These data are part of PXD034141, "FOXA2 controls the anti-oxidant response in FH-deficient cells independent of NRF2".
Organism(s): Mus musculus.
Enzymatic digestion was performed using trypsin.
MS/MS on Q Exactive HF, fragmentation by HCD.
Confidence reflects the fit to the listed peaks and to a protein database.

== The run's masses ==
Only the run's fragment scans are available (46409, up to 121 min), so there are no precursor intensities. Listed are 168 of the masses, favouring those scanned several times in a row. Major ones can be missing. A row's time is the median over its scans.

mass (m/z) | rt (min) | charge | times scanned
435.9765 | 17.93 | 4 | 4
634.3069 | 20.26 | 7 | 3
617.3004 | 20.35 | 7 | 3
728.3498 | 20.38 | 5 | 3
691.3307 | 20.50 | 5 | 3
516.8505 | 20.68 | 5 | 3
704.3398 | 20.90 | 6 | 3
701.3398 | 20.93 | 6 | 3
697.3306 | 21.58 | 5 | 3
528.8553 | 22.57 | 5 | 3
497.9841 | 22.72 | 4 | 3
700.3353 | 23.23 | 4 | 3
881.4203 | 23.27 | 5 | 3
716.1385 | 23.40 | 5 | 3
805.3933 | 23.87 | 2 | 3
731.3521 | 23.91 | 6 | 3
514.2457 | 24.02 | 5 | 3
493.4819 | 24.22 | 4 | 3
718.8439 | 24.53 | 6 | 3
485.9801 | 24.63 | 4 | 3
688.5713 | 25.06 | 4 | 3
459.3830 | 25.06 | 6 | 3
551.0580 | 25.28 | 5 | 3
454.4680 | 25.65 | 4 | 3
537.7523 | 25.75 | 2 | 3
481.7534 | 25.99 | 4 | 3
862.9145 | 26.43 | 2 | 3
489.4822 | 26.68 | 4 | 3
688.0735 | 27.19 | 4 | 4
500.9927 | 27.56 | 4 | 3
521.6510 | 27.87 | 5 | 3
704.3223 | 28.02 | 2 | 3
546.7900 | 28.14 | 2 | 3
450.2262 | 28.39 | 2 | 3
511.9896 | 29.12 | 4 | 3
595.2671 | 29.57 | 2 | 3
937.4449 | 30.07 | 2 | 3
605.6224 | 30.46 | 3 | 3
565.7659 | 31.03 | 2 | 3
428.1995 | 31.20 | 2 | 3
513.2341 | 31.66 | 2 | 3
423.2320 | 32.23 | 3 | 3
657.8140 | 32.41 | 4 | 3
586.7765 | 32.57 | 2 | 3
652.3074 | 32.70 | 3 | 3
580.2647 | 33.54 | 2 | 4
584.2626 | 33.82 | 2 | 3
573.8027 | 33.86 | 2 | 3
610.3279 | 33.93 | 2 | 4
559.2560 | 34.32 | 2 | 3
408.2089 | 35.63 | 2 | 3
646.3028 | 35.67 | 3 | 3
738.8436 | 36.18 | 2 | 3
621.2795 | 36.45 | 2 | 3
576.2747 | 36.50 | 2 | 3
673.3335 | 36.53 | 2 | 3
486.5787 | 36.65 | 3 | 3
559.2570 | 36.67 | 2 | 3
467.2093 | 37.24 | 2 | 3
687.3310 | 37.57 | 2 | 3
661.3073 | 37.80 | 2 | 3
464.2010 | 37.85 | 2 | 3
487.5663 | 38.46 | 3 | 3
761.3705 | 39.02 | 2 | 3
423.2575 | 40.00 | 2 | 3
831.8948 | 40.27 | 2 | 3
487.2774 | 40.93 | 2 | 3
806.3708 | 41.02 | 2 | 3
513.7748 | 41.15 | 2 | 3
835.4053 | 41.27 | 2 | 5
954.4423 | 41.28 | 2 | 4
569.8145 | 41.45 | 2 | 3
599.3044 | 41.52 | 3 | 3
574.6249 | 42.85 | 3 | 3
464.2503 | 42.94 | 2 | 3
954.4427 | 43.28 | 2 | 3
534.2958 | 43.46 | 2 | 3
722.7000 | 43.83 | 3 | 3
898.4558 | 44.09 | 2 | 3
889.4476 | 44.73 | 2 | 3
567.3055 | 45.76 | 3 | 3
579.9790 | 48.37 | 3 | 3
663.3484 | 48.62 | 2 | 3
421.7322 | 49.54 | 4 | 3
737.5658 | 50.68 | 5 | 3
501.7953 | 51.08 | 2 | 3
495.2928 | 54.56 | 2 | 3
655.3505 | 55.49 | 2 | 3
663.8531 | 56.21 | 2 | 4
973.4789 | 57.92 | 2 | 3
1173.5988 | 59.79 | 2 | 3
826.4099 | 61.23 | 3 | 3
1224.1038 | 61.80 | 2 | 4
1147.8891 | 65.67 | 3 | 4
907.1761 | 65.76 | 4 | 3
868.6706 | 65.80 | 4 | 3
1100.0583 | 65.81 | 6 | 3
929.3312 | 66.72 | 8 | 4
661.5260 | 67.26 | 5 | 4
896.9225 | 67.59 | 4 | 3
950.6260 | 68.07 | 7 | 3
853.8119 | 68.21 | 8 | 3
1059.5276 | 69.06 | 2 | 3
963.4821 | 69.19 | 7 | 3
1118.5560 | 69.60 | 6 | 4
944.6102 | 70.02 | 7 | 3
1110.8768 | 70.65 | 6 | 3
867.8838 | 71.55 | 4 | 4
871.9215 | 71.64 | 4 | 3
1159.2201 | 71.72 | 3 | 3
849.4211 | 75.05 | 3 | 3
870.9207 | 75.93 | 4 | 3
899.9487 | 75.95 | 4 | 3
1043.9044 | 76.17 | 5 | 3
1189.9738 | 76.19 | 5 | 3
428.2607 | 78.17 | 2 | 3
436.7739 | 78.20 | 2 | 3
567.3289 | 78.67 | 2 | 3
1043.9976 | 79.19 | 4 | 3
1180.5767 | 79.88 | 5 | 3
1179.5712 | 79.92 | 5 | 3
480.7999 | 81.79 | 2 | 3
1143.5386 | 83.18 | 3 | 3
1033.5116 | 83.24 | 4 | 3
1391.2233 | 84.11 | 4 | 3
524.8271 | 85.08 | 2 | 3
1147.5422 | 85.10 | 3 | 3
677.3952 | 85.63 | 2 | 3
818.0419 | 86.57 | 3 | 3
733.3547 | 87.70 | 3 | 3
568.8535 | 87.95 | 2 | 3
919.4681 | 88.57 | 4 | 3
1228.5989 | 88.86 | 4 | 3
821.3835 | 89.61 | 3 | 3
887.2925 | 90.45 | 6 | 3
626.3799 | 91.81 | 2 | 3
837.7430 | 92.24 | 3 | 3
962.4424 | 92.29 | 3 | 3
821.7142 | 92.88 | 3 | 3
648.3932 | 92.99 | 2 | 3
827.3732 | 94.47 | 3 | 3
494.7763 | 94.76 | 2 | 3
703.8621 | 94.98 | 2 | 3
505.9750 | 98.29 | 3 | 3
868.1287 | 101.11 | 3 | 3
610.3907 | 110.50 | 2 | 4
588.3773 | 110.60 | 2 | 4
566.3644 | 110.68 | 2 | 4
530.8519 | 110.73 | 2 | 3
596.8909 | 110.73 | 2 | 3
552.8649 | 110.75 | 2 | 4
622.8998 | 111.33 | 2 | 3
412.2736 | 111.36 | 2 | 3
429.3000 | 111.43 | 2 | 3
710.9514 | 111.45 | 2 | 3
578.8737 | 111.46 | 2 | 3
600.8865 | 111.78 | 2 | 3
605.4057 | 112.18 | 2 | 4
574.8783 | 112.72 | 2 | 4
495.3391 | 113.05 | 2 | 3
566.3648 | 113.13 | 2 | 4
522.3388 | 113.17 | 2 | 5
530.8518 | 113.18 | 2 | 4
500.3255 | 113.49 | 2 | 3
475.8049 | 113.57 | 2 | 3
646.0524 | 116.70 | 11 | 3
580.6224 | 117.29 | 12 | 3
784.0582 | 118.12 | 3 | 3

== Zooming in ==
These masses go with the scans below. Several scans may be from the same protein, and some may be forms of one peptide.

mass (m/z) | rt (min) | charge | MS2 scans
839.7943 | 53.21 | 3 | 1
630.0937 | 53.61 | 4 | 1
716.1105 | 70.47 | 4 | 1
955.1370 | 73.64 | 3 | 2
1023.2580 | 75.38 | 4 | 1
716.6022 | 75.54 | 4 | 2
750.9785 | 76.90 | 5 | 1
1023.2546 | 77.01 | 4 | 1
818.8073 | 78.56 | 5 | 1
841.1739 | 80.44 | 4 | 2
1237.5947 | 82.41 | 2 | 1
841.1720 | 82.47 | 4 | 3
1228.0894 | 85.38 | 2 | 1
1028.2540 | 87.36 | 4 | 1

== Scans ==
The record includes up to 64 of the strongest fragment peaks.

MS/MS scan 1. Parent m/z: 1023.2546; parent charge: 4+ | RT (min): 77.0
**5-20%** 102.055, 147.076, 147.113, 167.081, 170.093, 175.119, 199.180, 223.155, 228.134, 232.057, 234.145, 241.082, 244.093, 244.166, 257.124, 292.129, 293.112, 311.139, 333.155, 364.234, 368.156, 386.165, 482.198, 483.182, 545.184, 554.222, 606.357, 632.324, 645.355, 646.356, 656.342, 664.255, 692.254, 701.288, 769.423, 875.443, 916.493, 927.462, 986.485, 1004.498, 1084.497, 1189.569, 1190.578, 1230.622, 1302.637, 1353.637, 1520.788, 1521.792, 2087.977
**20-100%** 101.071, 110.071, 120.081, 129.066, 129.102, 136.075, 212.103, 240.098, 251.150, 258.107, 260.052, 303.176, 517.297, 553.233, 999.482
Explained peaks: y1 = 147.113, y2 = 234.145, y5 = 517.297, y6 = 632.324, y8 = 875.443, y14 = 1520.788, y23++ = 1302.637, b2 = 258.107, b3 = 386.165, y1-H2O = 129.102, b2-H2O = 240.098, b2-NH3 = 241.082, b3-H2O = 368.156, b4-H2O = 482.198, b4-NH3 = 483.182, b5-H2O = 553.233, b5-NH3 = 554.222, b6-NH3 = 701.288, a1 = 102.055, LH-CO internal = 223.155, LH internal = 251.150, QQ internal = 257.124, YE internal = 293.112, FY internal = 311.139, NAF internal = 333.155, ILH internal = 364.234, Q immonium = 101.071, H immonium = 110.071, F immonium = 120.081, Y immonium = 136.075, y14 isotope = 1521.792
Sequence: EQQNAFYEILHLPN(deam)LTEEQRN(deam)GFIQSLKDDPSVSK, probability 55%; else EQQNAFYEILHLPNLTEEQ(deam)RN(deam)GFIQSLKDDPSVSK, probability 20%; else EQQNAFYEILHLPNLTEEQRN(deam)GFIQ(deam)SLKDDPSVSK, probability 10%
Too few site-determining ions to place the modification firmly.

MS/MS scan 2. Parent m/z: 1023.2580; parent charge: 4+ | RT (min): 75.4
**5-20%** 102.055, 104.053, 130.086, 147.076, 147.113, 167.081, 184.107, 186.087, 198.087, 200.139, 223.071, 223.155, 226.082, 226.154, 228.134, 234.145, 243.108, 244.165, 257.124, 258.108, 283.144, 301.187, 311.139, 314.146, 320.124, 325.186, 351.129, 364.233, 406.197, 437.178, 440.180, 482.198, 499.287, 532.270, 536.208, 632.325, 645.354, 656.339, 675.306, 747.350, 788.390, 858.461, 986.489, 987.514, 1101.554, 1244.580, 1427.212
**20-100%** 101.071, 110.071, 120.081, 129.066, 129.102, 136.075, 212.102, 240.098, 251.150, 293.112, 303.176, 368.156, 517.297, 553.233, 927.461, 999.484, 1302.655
Explained peaks: y1 = 147.113, y2 = 234.145, y5 = 517.297, y6 = 632.325, y7 = 747.350, b2 = 258.108, y1-H2O = 129.102, y1-NH3 = 130.086, y5-H2O = 499.287, b2-H2O = 240.098, b3-H2O = 368.156, b4-H2O = 482.198, b5-H2O = 553.233, a1 = 102.055, NA internal = 186.087, LH-CO internal = 223.155, QN internal = 243.108, LH internal = 251.150, QQ internal = 257.124, FY-CO internal = 283.144, YE internal = 293.112, FY internal = 311.139, QNA internal = 314.146, N(deam)GF internal = 320.124, ILH internal = 364.233, YEI internal = 406.197, FYE internal = 440.180, Q immonium = 101.071, H immonium = 110.071, F immonium = 120.081, Y immonium = 136.075
Sequence: EQQNAFYEILHLPN(deam)LTEEQRN(deam)GFIQSLKDDPSVSK, probability 30%; else EQQNAFYEILHLPNLTEEQRN(deam)GFIQ(deam)SLKDDPSVSK, probability 10%; else EQQNAFYEILHLPNLTEEQ(deam)RN(deam)GFIQSLKDDPSVSK, probability 10%; else EQQNAFYEILHLPN(deam)LTEEQRNGFIQSLKDDPSVSK with an M+1 precursor, probability 5%

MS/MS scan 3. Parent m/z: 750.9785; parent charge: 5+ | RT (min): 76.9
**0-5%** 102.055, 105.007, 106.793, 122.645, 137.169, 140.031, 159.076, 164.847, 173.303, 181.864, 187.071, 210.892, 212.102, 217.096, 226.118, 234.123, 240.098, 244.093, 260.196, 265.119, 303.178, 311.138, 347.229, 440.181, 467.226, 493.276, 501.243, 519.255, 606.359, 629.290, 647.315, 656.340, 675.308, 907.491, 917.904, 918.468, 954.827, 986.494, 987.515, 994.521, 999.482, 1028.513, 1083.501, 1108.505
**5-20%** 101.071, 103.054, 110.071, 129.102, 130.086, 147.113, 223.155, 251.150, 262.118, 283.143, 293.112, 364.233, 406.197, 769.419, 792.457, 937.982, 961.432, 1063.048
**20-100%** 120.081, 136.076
Explained peaks: y1 = 147.113, y2 = 260.196, y3 = 347.229, y7 = 792.457, y8 = 907.491, y16++ = 937.982, y17++ = 994.521, y18++ = 1063.048, b2 = 262.118, b4 = 519.255, b5 = 647.315, b8 = 961.432, b9 = 1108.505, y1-H2O = 129.102, y1-NH3 = 130.086, b4-H2O = 501.243, a2 = 234.123, N(deam)A-CO internal = 159.076, N(deam)A internal = 187.071, PN internal = 212.102, LH-CO internal = 223.155, QN(deam) internal = 244.093, LH internal = 251.150, YE-CO internal = 265.119, FY-CO internal = 283.143, YE internal = 293.112, FY internal = 311.138, ILH internal = 364.233, YEI internal = 406.197, FYE internal = 440.181, EILH internal = 493.276, Q immonium = 101.071, E immonium = 102.055, H immonium = 110.071, F immonium = 120.081, Y immonium = 136.076
Sequence: FNKEQQN(deam)AFYEILHLPNLTEEQRN(deam)GFIQSLK, probability 60%; else FNKEQQ(deam)NAFYEILHLPNLTEEQRN(deam)GFIQSLK, probability 20%
Too few site-determining ions to place the modification firmly.

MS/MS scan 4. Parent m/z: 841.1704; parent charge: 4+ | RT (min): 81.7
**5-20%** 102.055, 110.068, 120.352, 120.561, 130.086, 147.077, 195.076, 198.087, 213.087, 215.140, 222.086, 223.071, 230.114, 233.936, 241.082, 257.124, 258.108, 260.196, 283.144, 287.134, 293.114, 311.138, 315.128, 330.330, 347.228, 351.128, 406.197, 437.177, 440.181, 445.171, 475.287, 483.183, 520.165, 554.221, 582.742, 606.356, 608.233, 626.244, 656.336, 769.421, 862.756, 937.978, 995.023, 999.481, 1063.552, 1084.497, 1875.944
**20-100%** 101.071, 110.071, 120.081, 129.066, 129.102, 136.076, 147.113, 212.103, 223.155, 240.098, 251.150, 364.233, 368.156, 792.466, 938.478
Explained peaks: y1 = 147.113, y2 = 260.196, y3 = 347.228, y4 = 475.287, y7 = 792.466, y16 = 1875.944, y16++ = 938.478, y17++ = 995.023, y18++ = 1063.552, b2 = 258.108, y1-H2O = 129.102, y1-NH3 = 130.086, b2-H2O = 240.098, b2-NH3 = 241.082, b3-H2O = 368.156, b4-NH3 = 483.183, b5-NH3 = 554.221, a1 = 102.055, a2 = 230.114, PN(deam) internal = 213.087, LT internal = 215.140, LH-CO internal = 223.155, LH internal = 251.150, QQ internal = 257.124, FY-CO internal = 283.144, YE internal = 293.114, FY internal = 311.138, ILH internal = 364.233, YEI internal = 406.197, FYE internal = 440.181, Q immonium = 101.071, H immonium = 110.071, F immonium = 120.081, Y immonium = 136.076
Sequence: EQQNAFYEILHLPN(deam)LTEEQRN(deam)GFIQSLK, probability 60%; else EQQNAFYEILHLPNLTEEQ(deam)RN(deam)GFIQSLK, probability 20%
Too few site-determining ions to place the modification firmly.

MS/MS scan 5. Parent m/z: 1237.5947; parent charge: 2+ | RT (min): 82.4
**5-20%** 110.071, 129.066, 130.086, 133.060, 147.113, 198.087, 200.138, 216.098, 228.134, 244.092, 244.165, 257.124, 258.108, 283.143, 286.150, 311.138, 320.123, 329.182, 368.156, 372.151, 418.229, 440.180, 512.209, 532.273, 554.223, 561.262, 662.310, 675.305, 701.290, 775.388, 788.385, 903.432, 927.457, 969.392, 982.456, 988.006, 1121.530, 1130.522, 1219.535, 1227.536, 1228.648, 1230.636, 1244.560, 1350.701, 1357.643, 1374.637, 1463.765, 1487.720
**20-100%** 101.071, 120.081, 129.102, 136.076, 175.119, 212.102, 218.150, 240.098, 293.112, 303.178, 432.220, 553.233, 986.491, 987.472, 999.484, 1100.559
Explained peaks: y1 = 175.119, y2 = 303.178, y3 = 432.220, y4 = 561.262, y5 = 662.310, y6 = 775.388, y8 = 987.472, y9 = 1100.559, y11 = 1350.701, b2 = 258.108, b11 = 1374.637, b12 = 1487.720, y2-NH3 = 286.150, b2-H2O = 240.098, b3-H2O = 368.156, b5-H2O = 554.223, b6-H2O = 701.290, QN(deam)-CO internal = 216.098, QN(deam) internal = 244.092, QQ internal = 257.124, FY-CO internal = 283.143, YE internal = 293.112, FY internal = 311.138, QQN(deam) internal = 372.151, FYE internal = 440.180, Q immonium = 101.071, H immonium = 110.071, F immonium = 120.081, Y immonium = 136.076
Sequence: EQQN(deam)AFYEILHLPN(deam)LTEEQR, probability 80%

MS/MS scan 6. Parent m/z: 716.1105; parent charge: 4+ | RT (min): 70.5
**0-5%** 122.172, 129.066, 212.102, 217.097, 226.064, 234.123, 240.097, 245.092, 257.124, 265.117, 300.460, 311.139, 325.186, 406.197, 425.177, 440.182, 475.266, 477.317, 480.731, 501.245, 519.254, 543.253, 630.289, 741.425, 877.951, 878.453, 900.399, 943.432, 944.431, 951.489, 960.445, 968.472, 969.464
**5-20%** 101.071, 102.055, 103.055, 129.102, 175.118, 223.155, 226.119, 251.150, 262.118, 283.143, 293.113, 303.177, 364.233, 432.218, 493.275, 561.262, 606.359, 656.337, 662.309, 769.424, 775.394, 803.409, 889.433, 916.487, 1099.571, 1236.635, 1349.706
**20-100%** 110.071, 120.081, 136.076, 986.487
Explained peaks: y1 = 175.118, y2 = 303.177, y3 = 432.218, y4 = 561.262, y5 = 662.309, y6 = 775.394, y8 = 986.487, y9 = 1099.571, y10 = 1236.635, y11 = 1349.706, y14++ = 877.951, y15++ = 951.489, b2 = 262.118, b4 = 519.254, b8 = 960.445, b8++ = 480.731, y4-H2O = 543.253, y8-H2O = 968.472, y8-NH3 = 969.464, b2-NH3 = 245.092, b4-H2O = 501.245, b5-NH3 = 630.289, b8-NH3 = 943.432, a2 = 234.123, PN internal = 212.102, LH-CO internal = 223.155, LH internal = 251.150, QQ internal = 257.124, YE-CO internal = 265.117, FY-CO internal = 283.143, YE internal = 293.113, FY internal = 311.139, LPN internal = 325.186, ILH internal = 364.233, YEI internal = 406.197, FYE internal = 440.182, ILHL internal = 477.317, EILH internal = 493.275, Q immonium = 101.071, E immonium = 102.055, H immonium = 110.071, F immonium = 120.081, Y immonium = 136.076, y14++ isotope = 878.453, b8-NH3 isotope = 944.431
Sequence: FNKEQQNAFYEILHLPNLTEEQR, probability 99%

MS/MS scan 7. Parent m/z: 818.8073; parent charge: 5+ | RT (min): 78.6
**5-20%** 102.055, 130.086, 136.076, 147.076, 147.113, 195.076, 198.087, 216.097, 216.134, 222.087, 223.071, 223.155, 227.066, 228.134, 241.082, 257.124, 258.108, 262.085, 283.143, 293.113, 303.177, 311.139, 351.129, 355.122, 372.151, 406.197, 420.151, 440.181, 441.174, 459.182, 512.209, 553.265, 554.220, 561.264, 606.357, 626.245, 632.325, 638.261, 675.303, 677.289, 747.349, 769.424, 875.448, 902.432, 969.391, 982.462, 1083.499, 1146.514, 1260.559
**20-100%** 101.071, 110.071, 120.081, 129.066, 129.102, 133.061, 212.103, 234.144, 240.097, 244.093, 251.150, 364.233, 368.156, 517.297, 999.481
Explained peaks: y1 = 147.113, y2 = 234.144, y5 = 517.297, y6 = 632.325, y7 = 747.349, y8 = 875.448, b2 = 258.108, y1-H2O = 129.102, y1-NH3 = 130.086, y2-H2O = 216.134, b2-H2O = 240.097, b2-NH3 = 241.082, b3-H2O = 368.156, b5-NH3 = 554.220, a1 = 102.055, ILH internal = 364.233, YEI internal = 406.197, FYE internal = 440.181, FYEI internal = 553.265, Q immonium = 101.071, H immonium = 110.071, F immonium = 120.081, Y immonium = 136.076
Sequence: EQQNAFYEILHLPNLTEEQRN(deam)GFIQSLKDDPSVSK with an M+1 precursor, probability 20%; else EQQN(deam)AFYEILHLPNLTEEQRN(deam)GFIQSLKDDPSVSK, probability 20%; else EQQNAFYEILHLPN(deam)LTEEQRN(deam)GFIQSLKDDPSVSK, probability 5%

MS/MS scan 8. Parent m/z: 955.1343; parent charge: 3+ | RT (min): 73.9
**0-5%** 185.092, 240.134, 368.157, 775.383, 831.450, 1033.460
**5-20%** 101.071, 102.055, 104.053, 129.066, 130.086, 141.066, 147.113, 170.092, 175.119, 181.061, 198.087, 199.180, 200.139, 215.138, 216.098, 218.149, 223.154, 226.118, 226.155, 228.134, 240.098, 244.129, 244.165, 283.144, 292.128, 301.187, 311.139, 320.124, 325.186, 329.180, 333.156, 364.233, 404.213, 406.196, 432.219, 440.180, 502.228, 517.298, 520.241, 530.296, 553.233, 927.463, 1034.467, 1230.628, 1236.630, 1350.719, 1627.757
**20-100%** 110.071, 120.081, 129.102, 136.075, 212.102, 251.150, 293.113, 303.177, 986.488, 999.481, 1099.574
Against scan 6, this peptide measures about 1.97 Da heavier. Shared peaks include scan 6's y1, y2, y3, y8, y9 and y10.
Explained peaks: y1 = 175.119, y2 = 303.177, y3 = 432.219, y8 = 986.488, y9 = 1099.574, y10 = 1236.630, b4 = 520.241, b13 = 1627.757, b4-H2O = 502.228, NL-CO internal = 200.139, PN internal = 212.102, LT internal = 215.138, LH-CO internal = 223.154, NL internal = 228.134, N(deam)K internal = 244.129, LH internal = 251.150, FY-CO internal = 283.144, YE internal = 293.113, FY internal = 311.139, LPN internal = 325.186, NLT internal = 329.180, ILH internal = 364.233, YEI internal = 406.196, FYE internal = 440.180, Q immonium = 101.071, E immonium = 102.055, H immonium = 110.071, F immonium = 120.081, Y immonium = 136.075
Sequence: FN(deam)KEQQN(deam)AFYEILHLPNLTEEQR, probability 50%; else FN(deam)KEQQ(deam)NAFYEILHLPNLTEEQR, probability 20%; else FN(deam)KEQ(deam)QNAFYEILHLPNLTEEQR, probability 15%
Too few site-determining ions to place the modification firmly.

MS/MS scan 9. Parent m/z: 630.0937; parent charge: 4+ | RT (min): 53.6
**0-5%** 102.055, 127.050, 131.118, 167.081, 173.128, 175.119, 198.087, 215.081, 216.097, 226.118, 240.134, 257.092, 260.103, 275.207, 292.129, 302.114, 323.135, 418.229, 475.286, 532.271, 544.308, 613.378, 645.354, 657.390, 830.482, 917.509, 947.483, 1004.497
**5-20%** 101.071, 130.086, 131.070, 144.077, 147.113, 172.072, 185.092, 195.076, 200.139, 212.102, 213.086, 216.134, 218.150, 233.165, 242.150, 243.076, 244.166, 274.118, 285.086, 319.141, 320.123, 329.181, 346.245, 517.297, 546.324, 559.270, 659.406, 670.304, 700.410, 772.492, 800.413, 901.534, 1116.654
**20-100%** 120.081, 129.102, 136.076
Explained peaks: y1 = 147.113, y2 = 275.207, y3 = 346.245, y4 = 475.286, y5 = 546.324, y6 = 659.406, y7 = 772.492, y8 = 901.534, y10 = 1116.654, y13++ = 700.410, b2 = 172.072, b3 = 319.141, y1-H2O = 129.102, y1-NH3 = 130.086, b3-NH3 = 302.114, a2 = 144.077, IQS internal = 329.181, Q immonium = 101.071, E immonium = 102.055, F immonium = 120.081
Sequence: NGFIQSLKDDPSVSKEILAEAKK, probability 99%

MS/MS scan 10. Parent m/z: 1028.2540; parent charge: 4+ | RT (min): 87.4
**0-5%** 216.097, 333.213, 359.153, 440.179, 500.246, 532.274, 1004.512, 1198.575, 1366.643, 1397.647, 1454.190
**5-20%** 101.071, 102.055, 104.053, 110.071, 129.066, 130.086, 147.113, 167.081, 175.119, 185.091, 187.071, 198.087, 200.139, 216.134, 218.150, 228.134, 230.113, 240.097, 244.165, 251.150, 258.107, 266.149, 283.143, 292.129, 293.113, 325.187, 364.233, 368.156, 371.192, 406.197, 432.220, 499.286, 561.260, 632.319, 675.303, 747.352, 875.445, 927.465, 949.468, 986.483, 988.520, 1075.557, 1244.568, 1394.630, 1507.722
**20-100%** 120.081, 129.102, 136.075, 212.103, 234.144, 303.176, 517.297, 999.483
Explained peaks: y1 = 147.113, y2 = 234.144, y3 = 333.213, y5 = 517.297, y6 = 632.319, y7 = 747.352, y8 = 875.445, y9 = 988.520, y10 = 1075.557, b2 = 258.107, b23++ = 1397.647, b24++ = 1454.190, b30+++ = 1198.575, y1-H2O = 129.102, y1-NH3 = 130.086, y2-H2O = 216.134, y5-H2O = 499.286, b2-H2O = 240.097, b3-H2O = 368.156, a1 = 102.055, a2 = 230.113, PS-H2O internal = 167.081, PS internal = 185.091, QS-H2O internal = 198.087, NL-CO internal = 200.139, PN internal = 212.103, QS internal = 216.097, NL internal = 228.134, LH internal = 251.150, YE internal = 293.113, LPN internal = 325.187, KDD internal = 359.153, ILH internal = 364.233, PSVS internal = 371.192, YEI internal = 406.197, NGFI internal = 432.220, FYE internal = 440.179, Q immonium = 101.071, H immonium = 110.071, F immonium = 120.081, Y immonium = 136.075
Sequence: EQQNAFYEILHLPNLTEEQRNGFIQSLKDDPSVSK plus a sodium ion in place of a proton (+21.982 Da), site not determined, probability 40%

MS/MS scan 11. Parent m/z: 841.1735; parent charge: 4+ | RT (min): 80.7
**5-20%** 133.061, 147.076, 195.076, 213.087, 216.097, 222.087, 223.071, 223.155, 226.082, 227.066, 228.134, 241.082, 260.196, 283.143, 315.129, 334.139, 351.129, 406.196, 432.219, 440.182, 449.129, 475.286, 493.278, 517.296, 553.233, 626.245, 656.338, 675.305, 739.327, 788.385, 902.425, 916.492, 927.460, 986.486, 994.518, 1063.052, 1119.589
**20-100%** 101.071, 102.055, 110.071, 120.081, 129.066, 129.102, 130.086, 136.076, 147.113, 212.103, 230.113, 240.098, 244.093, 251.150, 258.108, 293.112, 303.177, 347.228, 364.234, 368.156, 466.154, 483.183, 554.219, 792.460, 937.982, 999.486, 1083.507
Explained peaks: y1 = 147.113, y2 = 260.196, y3 = 347.228, y4 = 475.286, y7 = 792.460, y16++ = 937.982, y17++ = 994.518, y18++ = 1063.052, y19++ = 1119.589, b2 = 258.108, y1-H2O = 129.102, y1-NH3 = 130.086, b2-H2O = 240.098, b2-NH3 = 241.082, b3-H2O = 368.156, b4-H2O = 483.183, b5-H2O = 554.219, a1 = 102.055, a2 = 230.113, PN internal = 212.103, QS internal = 216.097, LH-CO internal = 223.155, NL internal = 228.134, QN(deam) internal = 244.093, LH internal = 251.150, YE internal = 293.112, QN(deam)A internal = 315.129, N(deam)AF internal = 334.139, ILH internal = 364.234, YEI internal = 406.196, FYE internal = 440.182, EILH internal = 493.278, Q immonium = 101.071, H immonium = 110.071, F immonium = 120.081, Y immonium = 136.076
Sequence: EQQN(deam)AFYEILHLPNLTEEQRN(deam)GFIQSLK, probability 65%; else EQQN(deam)AFYEILHLPN(deam)LTEEQRNGFIQSLK, probability 10%; else EQQNAFYEILHLPN(deam)LTEEQRNGFIQSLK with an M+1 precursor, probability 10%

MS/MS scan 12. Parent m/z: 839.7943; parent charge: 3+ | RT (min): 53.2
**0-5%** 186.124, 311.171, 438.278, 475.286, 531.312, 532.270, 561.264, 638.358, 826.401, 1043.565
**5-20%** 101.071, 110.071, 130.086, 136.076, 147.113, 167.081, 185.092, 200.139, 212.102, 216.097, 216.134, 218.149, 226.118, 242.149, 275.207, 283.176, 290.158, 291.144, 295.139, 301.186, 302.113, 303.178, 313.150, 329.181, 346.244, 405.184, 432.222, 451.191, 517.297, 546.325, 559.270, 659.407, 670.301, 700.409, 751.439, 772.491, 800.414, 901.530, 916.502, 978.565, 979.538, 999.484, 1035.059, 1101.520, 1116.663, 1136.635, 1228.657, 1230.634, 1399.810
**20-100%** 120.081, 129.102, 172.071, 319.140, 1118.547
The same neutral mass as scan 9, in a different charge state and at about the same time. Shared peaks include that scan's y3, y4, y5, y6, y7, y8, y10 and y13++.
Explained peaks: y1 = 147.113, y2 = 275.207, y3 = 346.244, y4 = 475.286, y5 = 546.325, y6 = 659.407, y7 = 772.491, y8 = 901.530, y10 = 1116.663, y13 = 1399.810, y13++ = 700.409, y18++ = 979.538, y19++ = 1043.565, b2 = 172.071, b3 = 319.140, b4 = 432.222, b10 = 1118.547, y1-H2O = 129.102, y1-NH3 = 130.086, y19-NH3++ = 1035.059, b3-NH3 = 302.113, b10-NH3 = 1101.520, a3 = 291.144, PS-H2O internal = 167.081, PS internal = 185.092, AK internal = 200.139, QS internal = 216.097, SK internal = 216.134, IQ internal = 242.149, IQS-H2O internal = 311.171, IQS internal = 329.181, Q immonium = 101.071, F immonium = 120.081
Sequence: NGFIQSLKDDPSVSKEILAEAKK, probability 99%

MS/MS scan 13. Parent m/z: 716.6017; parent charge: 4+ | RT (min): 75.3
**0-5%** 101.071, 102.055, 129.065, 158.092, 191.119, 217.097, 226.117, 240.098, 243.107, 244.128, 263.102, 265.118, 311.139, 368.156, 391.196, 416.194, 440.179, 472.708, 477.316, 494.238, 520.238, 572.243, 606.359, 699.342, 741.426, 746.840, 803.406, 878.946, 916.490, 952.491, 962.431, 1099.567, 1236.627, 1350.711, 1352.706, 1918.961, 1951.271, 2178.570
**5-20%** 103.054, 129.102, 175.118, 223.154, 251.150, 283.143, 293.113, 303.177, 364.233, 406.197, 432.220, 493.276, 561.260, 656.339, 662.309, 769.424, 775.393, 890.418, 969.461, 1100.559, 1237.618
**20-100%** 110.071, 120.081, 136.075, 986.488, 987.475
Relative to scan 6, this peptide measures about 1.96 Da heavier. Shared peaks include scan 6's y1, y2, y3, y4, y5 and y6.
Explained peaks: y1 = 175.118, y2 = 303.177, y3 = 432.220, y4 = 561.260, y5 = 662.309, y6 = 775.393, y7 = 890.418, y8 = 987.475, y8++ = 494.238, y9 = 1100.559, y10 = 1237.618, b2 = 263.102, b3 = 391.196, b4 = 520.238, y1-NH3 = 158.092, y8-H2O = 969.461, b8-NH3++ = 472.708, LH-CO internal = 223.154, QN internal = 243.107, N(deam)K internal = 244.128, LH internal = 251.150, YE-CO internal = 265.118, FY-CO internal = 283.143, YE internal = 293.113, FY internal = 311.139, ILH internal = 364.233, YEI internal = 406.197, FYE internal = 440.179, ILHL internal = 477.316, EILH internal = 493.276, Q immonium = 101.071, E immonium = 102.055, H immonium = 110.071, F immonium = 120.081, Y immonium = 136.075
Sequence: FN(deam)KEQQNAFYEILHLPN(deam)LTEEQR, probability 95%

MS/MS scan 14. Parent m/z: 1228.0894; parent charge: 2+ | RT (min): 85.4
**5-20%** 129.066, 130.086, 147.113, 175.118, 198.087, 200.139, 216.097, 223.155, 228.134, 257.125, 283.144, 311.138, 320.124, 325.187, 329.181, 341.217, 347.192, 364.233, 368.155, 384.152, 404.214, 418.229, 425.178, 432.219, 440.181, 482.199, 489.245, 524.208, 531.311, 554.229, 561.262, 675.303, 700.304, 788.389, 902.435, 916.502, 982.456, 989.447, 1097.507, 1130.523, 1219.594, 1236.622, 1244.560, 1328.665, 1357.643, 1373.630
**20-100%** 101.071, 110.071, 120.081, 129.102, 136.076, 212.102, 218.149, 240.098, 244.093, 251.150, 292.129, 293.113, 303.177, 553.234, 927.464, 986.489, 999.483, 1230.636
Explained peaks: none made
Sequence: no peptide assigned

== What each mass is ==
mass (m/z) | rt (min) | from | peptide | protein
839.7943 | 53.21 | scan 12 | NGFIQSLKDDPSVSKEILAEAKK | spa of Staphylococcus aureus, a contaminant
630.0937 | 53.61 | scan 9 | NGFIQSLKDDPSVSKEILAEAKK | spa of Staphylococcus aureus, a contaminant
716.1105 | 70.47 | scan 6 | FNKEQQNAFYEILHLPNLTEEQR | spa of Staphylococcus aureus, a contaminant
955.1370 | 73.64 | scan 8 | FN(deam)KEQQN(deam)AFYEILHLPNLTEEQR (uncertain) | spa of Staphylococcus aureus, a contaminant, if the peptide is right
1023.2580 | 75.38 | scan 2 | EQQNAFYEILHLPN(deam)LTEEQRN(deam)GFIQSLKDDPSVSK (only a guess) | spa of Staphylococcus aureus, a contaminant, if the peptide is right
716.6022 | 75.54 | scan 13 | FN(deam)KEQQNAFYEILHLPN(deam)LTEEQR | spa of Staphylococcus aureus, a contaminant
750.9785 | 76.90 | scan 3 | FNKEQQN(deam)AFYEILHLPNLTEEQRN(deam)GFIQSLK (uncertain) | spa of Staphylococcus aureus, a contaminant, if the peptide is right
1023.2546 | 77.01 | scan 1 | EQQNAFYEILHLPN(deam)LTEEQRN(deam)GFIQSLKDDPSVSK (site uncertain) | spa of Staphylococcus aureus, a contaminant
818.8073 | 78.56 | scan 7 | EQQNAFYEILHLPNLTEEQRN(deam)GFIQSLKDDPSVSK with an M+1 precursor (only a guess) | spa of Staphylococcus aureus, a contaminant, if the peptide is right
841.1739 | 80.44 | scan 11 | EQQN(deam)AFYEILHLPNLTEEQRN(deam)GFIQSLK (modification uncertain) | spa of Staphylococcus aureus, a contaminant
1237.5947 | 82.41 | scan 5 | EQQN(deam)AFYEILHLPN(deam)LTEEQR (uncertain) | spa of Staphylococcus aureus, a contaminant, if the peptide is right
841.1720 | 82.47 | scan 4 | EQQNAFYEILHLPN(deam)LTEEQRN(deam)GFIQSLK (site uncertain) | spa of Staphylococcus aureus, a contaminant
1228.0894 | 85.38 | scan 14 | unlabelled | -
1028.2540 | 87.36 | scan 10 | EQQNAFYEILHLPNLTEEQRNGFIQSLKDDPSVSK plus a sodium ion in place of a proton (+21.982 Da), site not determined (only a guess) | spa of Staphylococcus aureus, a contaminant, if the peptide is right

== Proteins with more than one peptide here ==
- Scans 1, 4, 6, 9, 11, 12 and 13: 4 peptides of Immunoglobulin G-binding protein A (spa, P38507, Staphylococcus aureus), a common contaminant. These scans cover residues 274-319 of its 508 residues. Scans 2, 3, 5, 7, 8 and 10 may belong here too.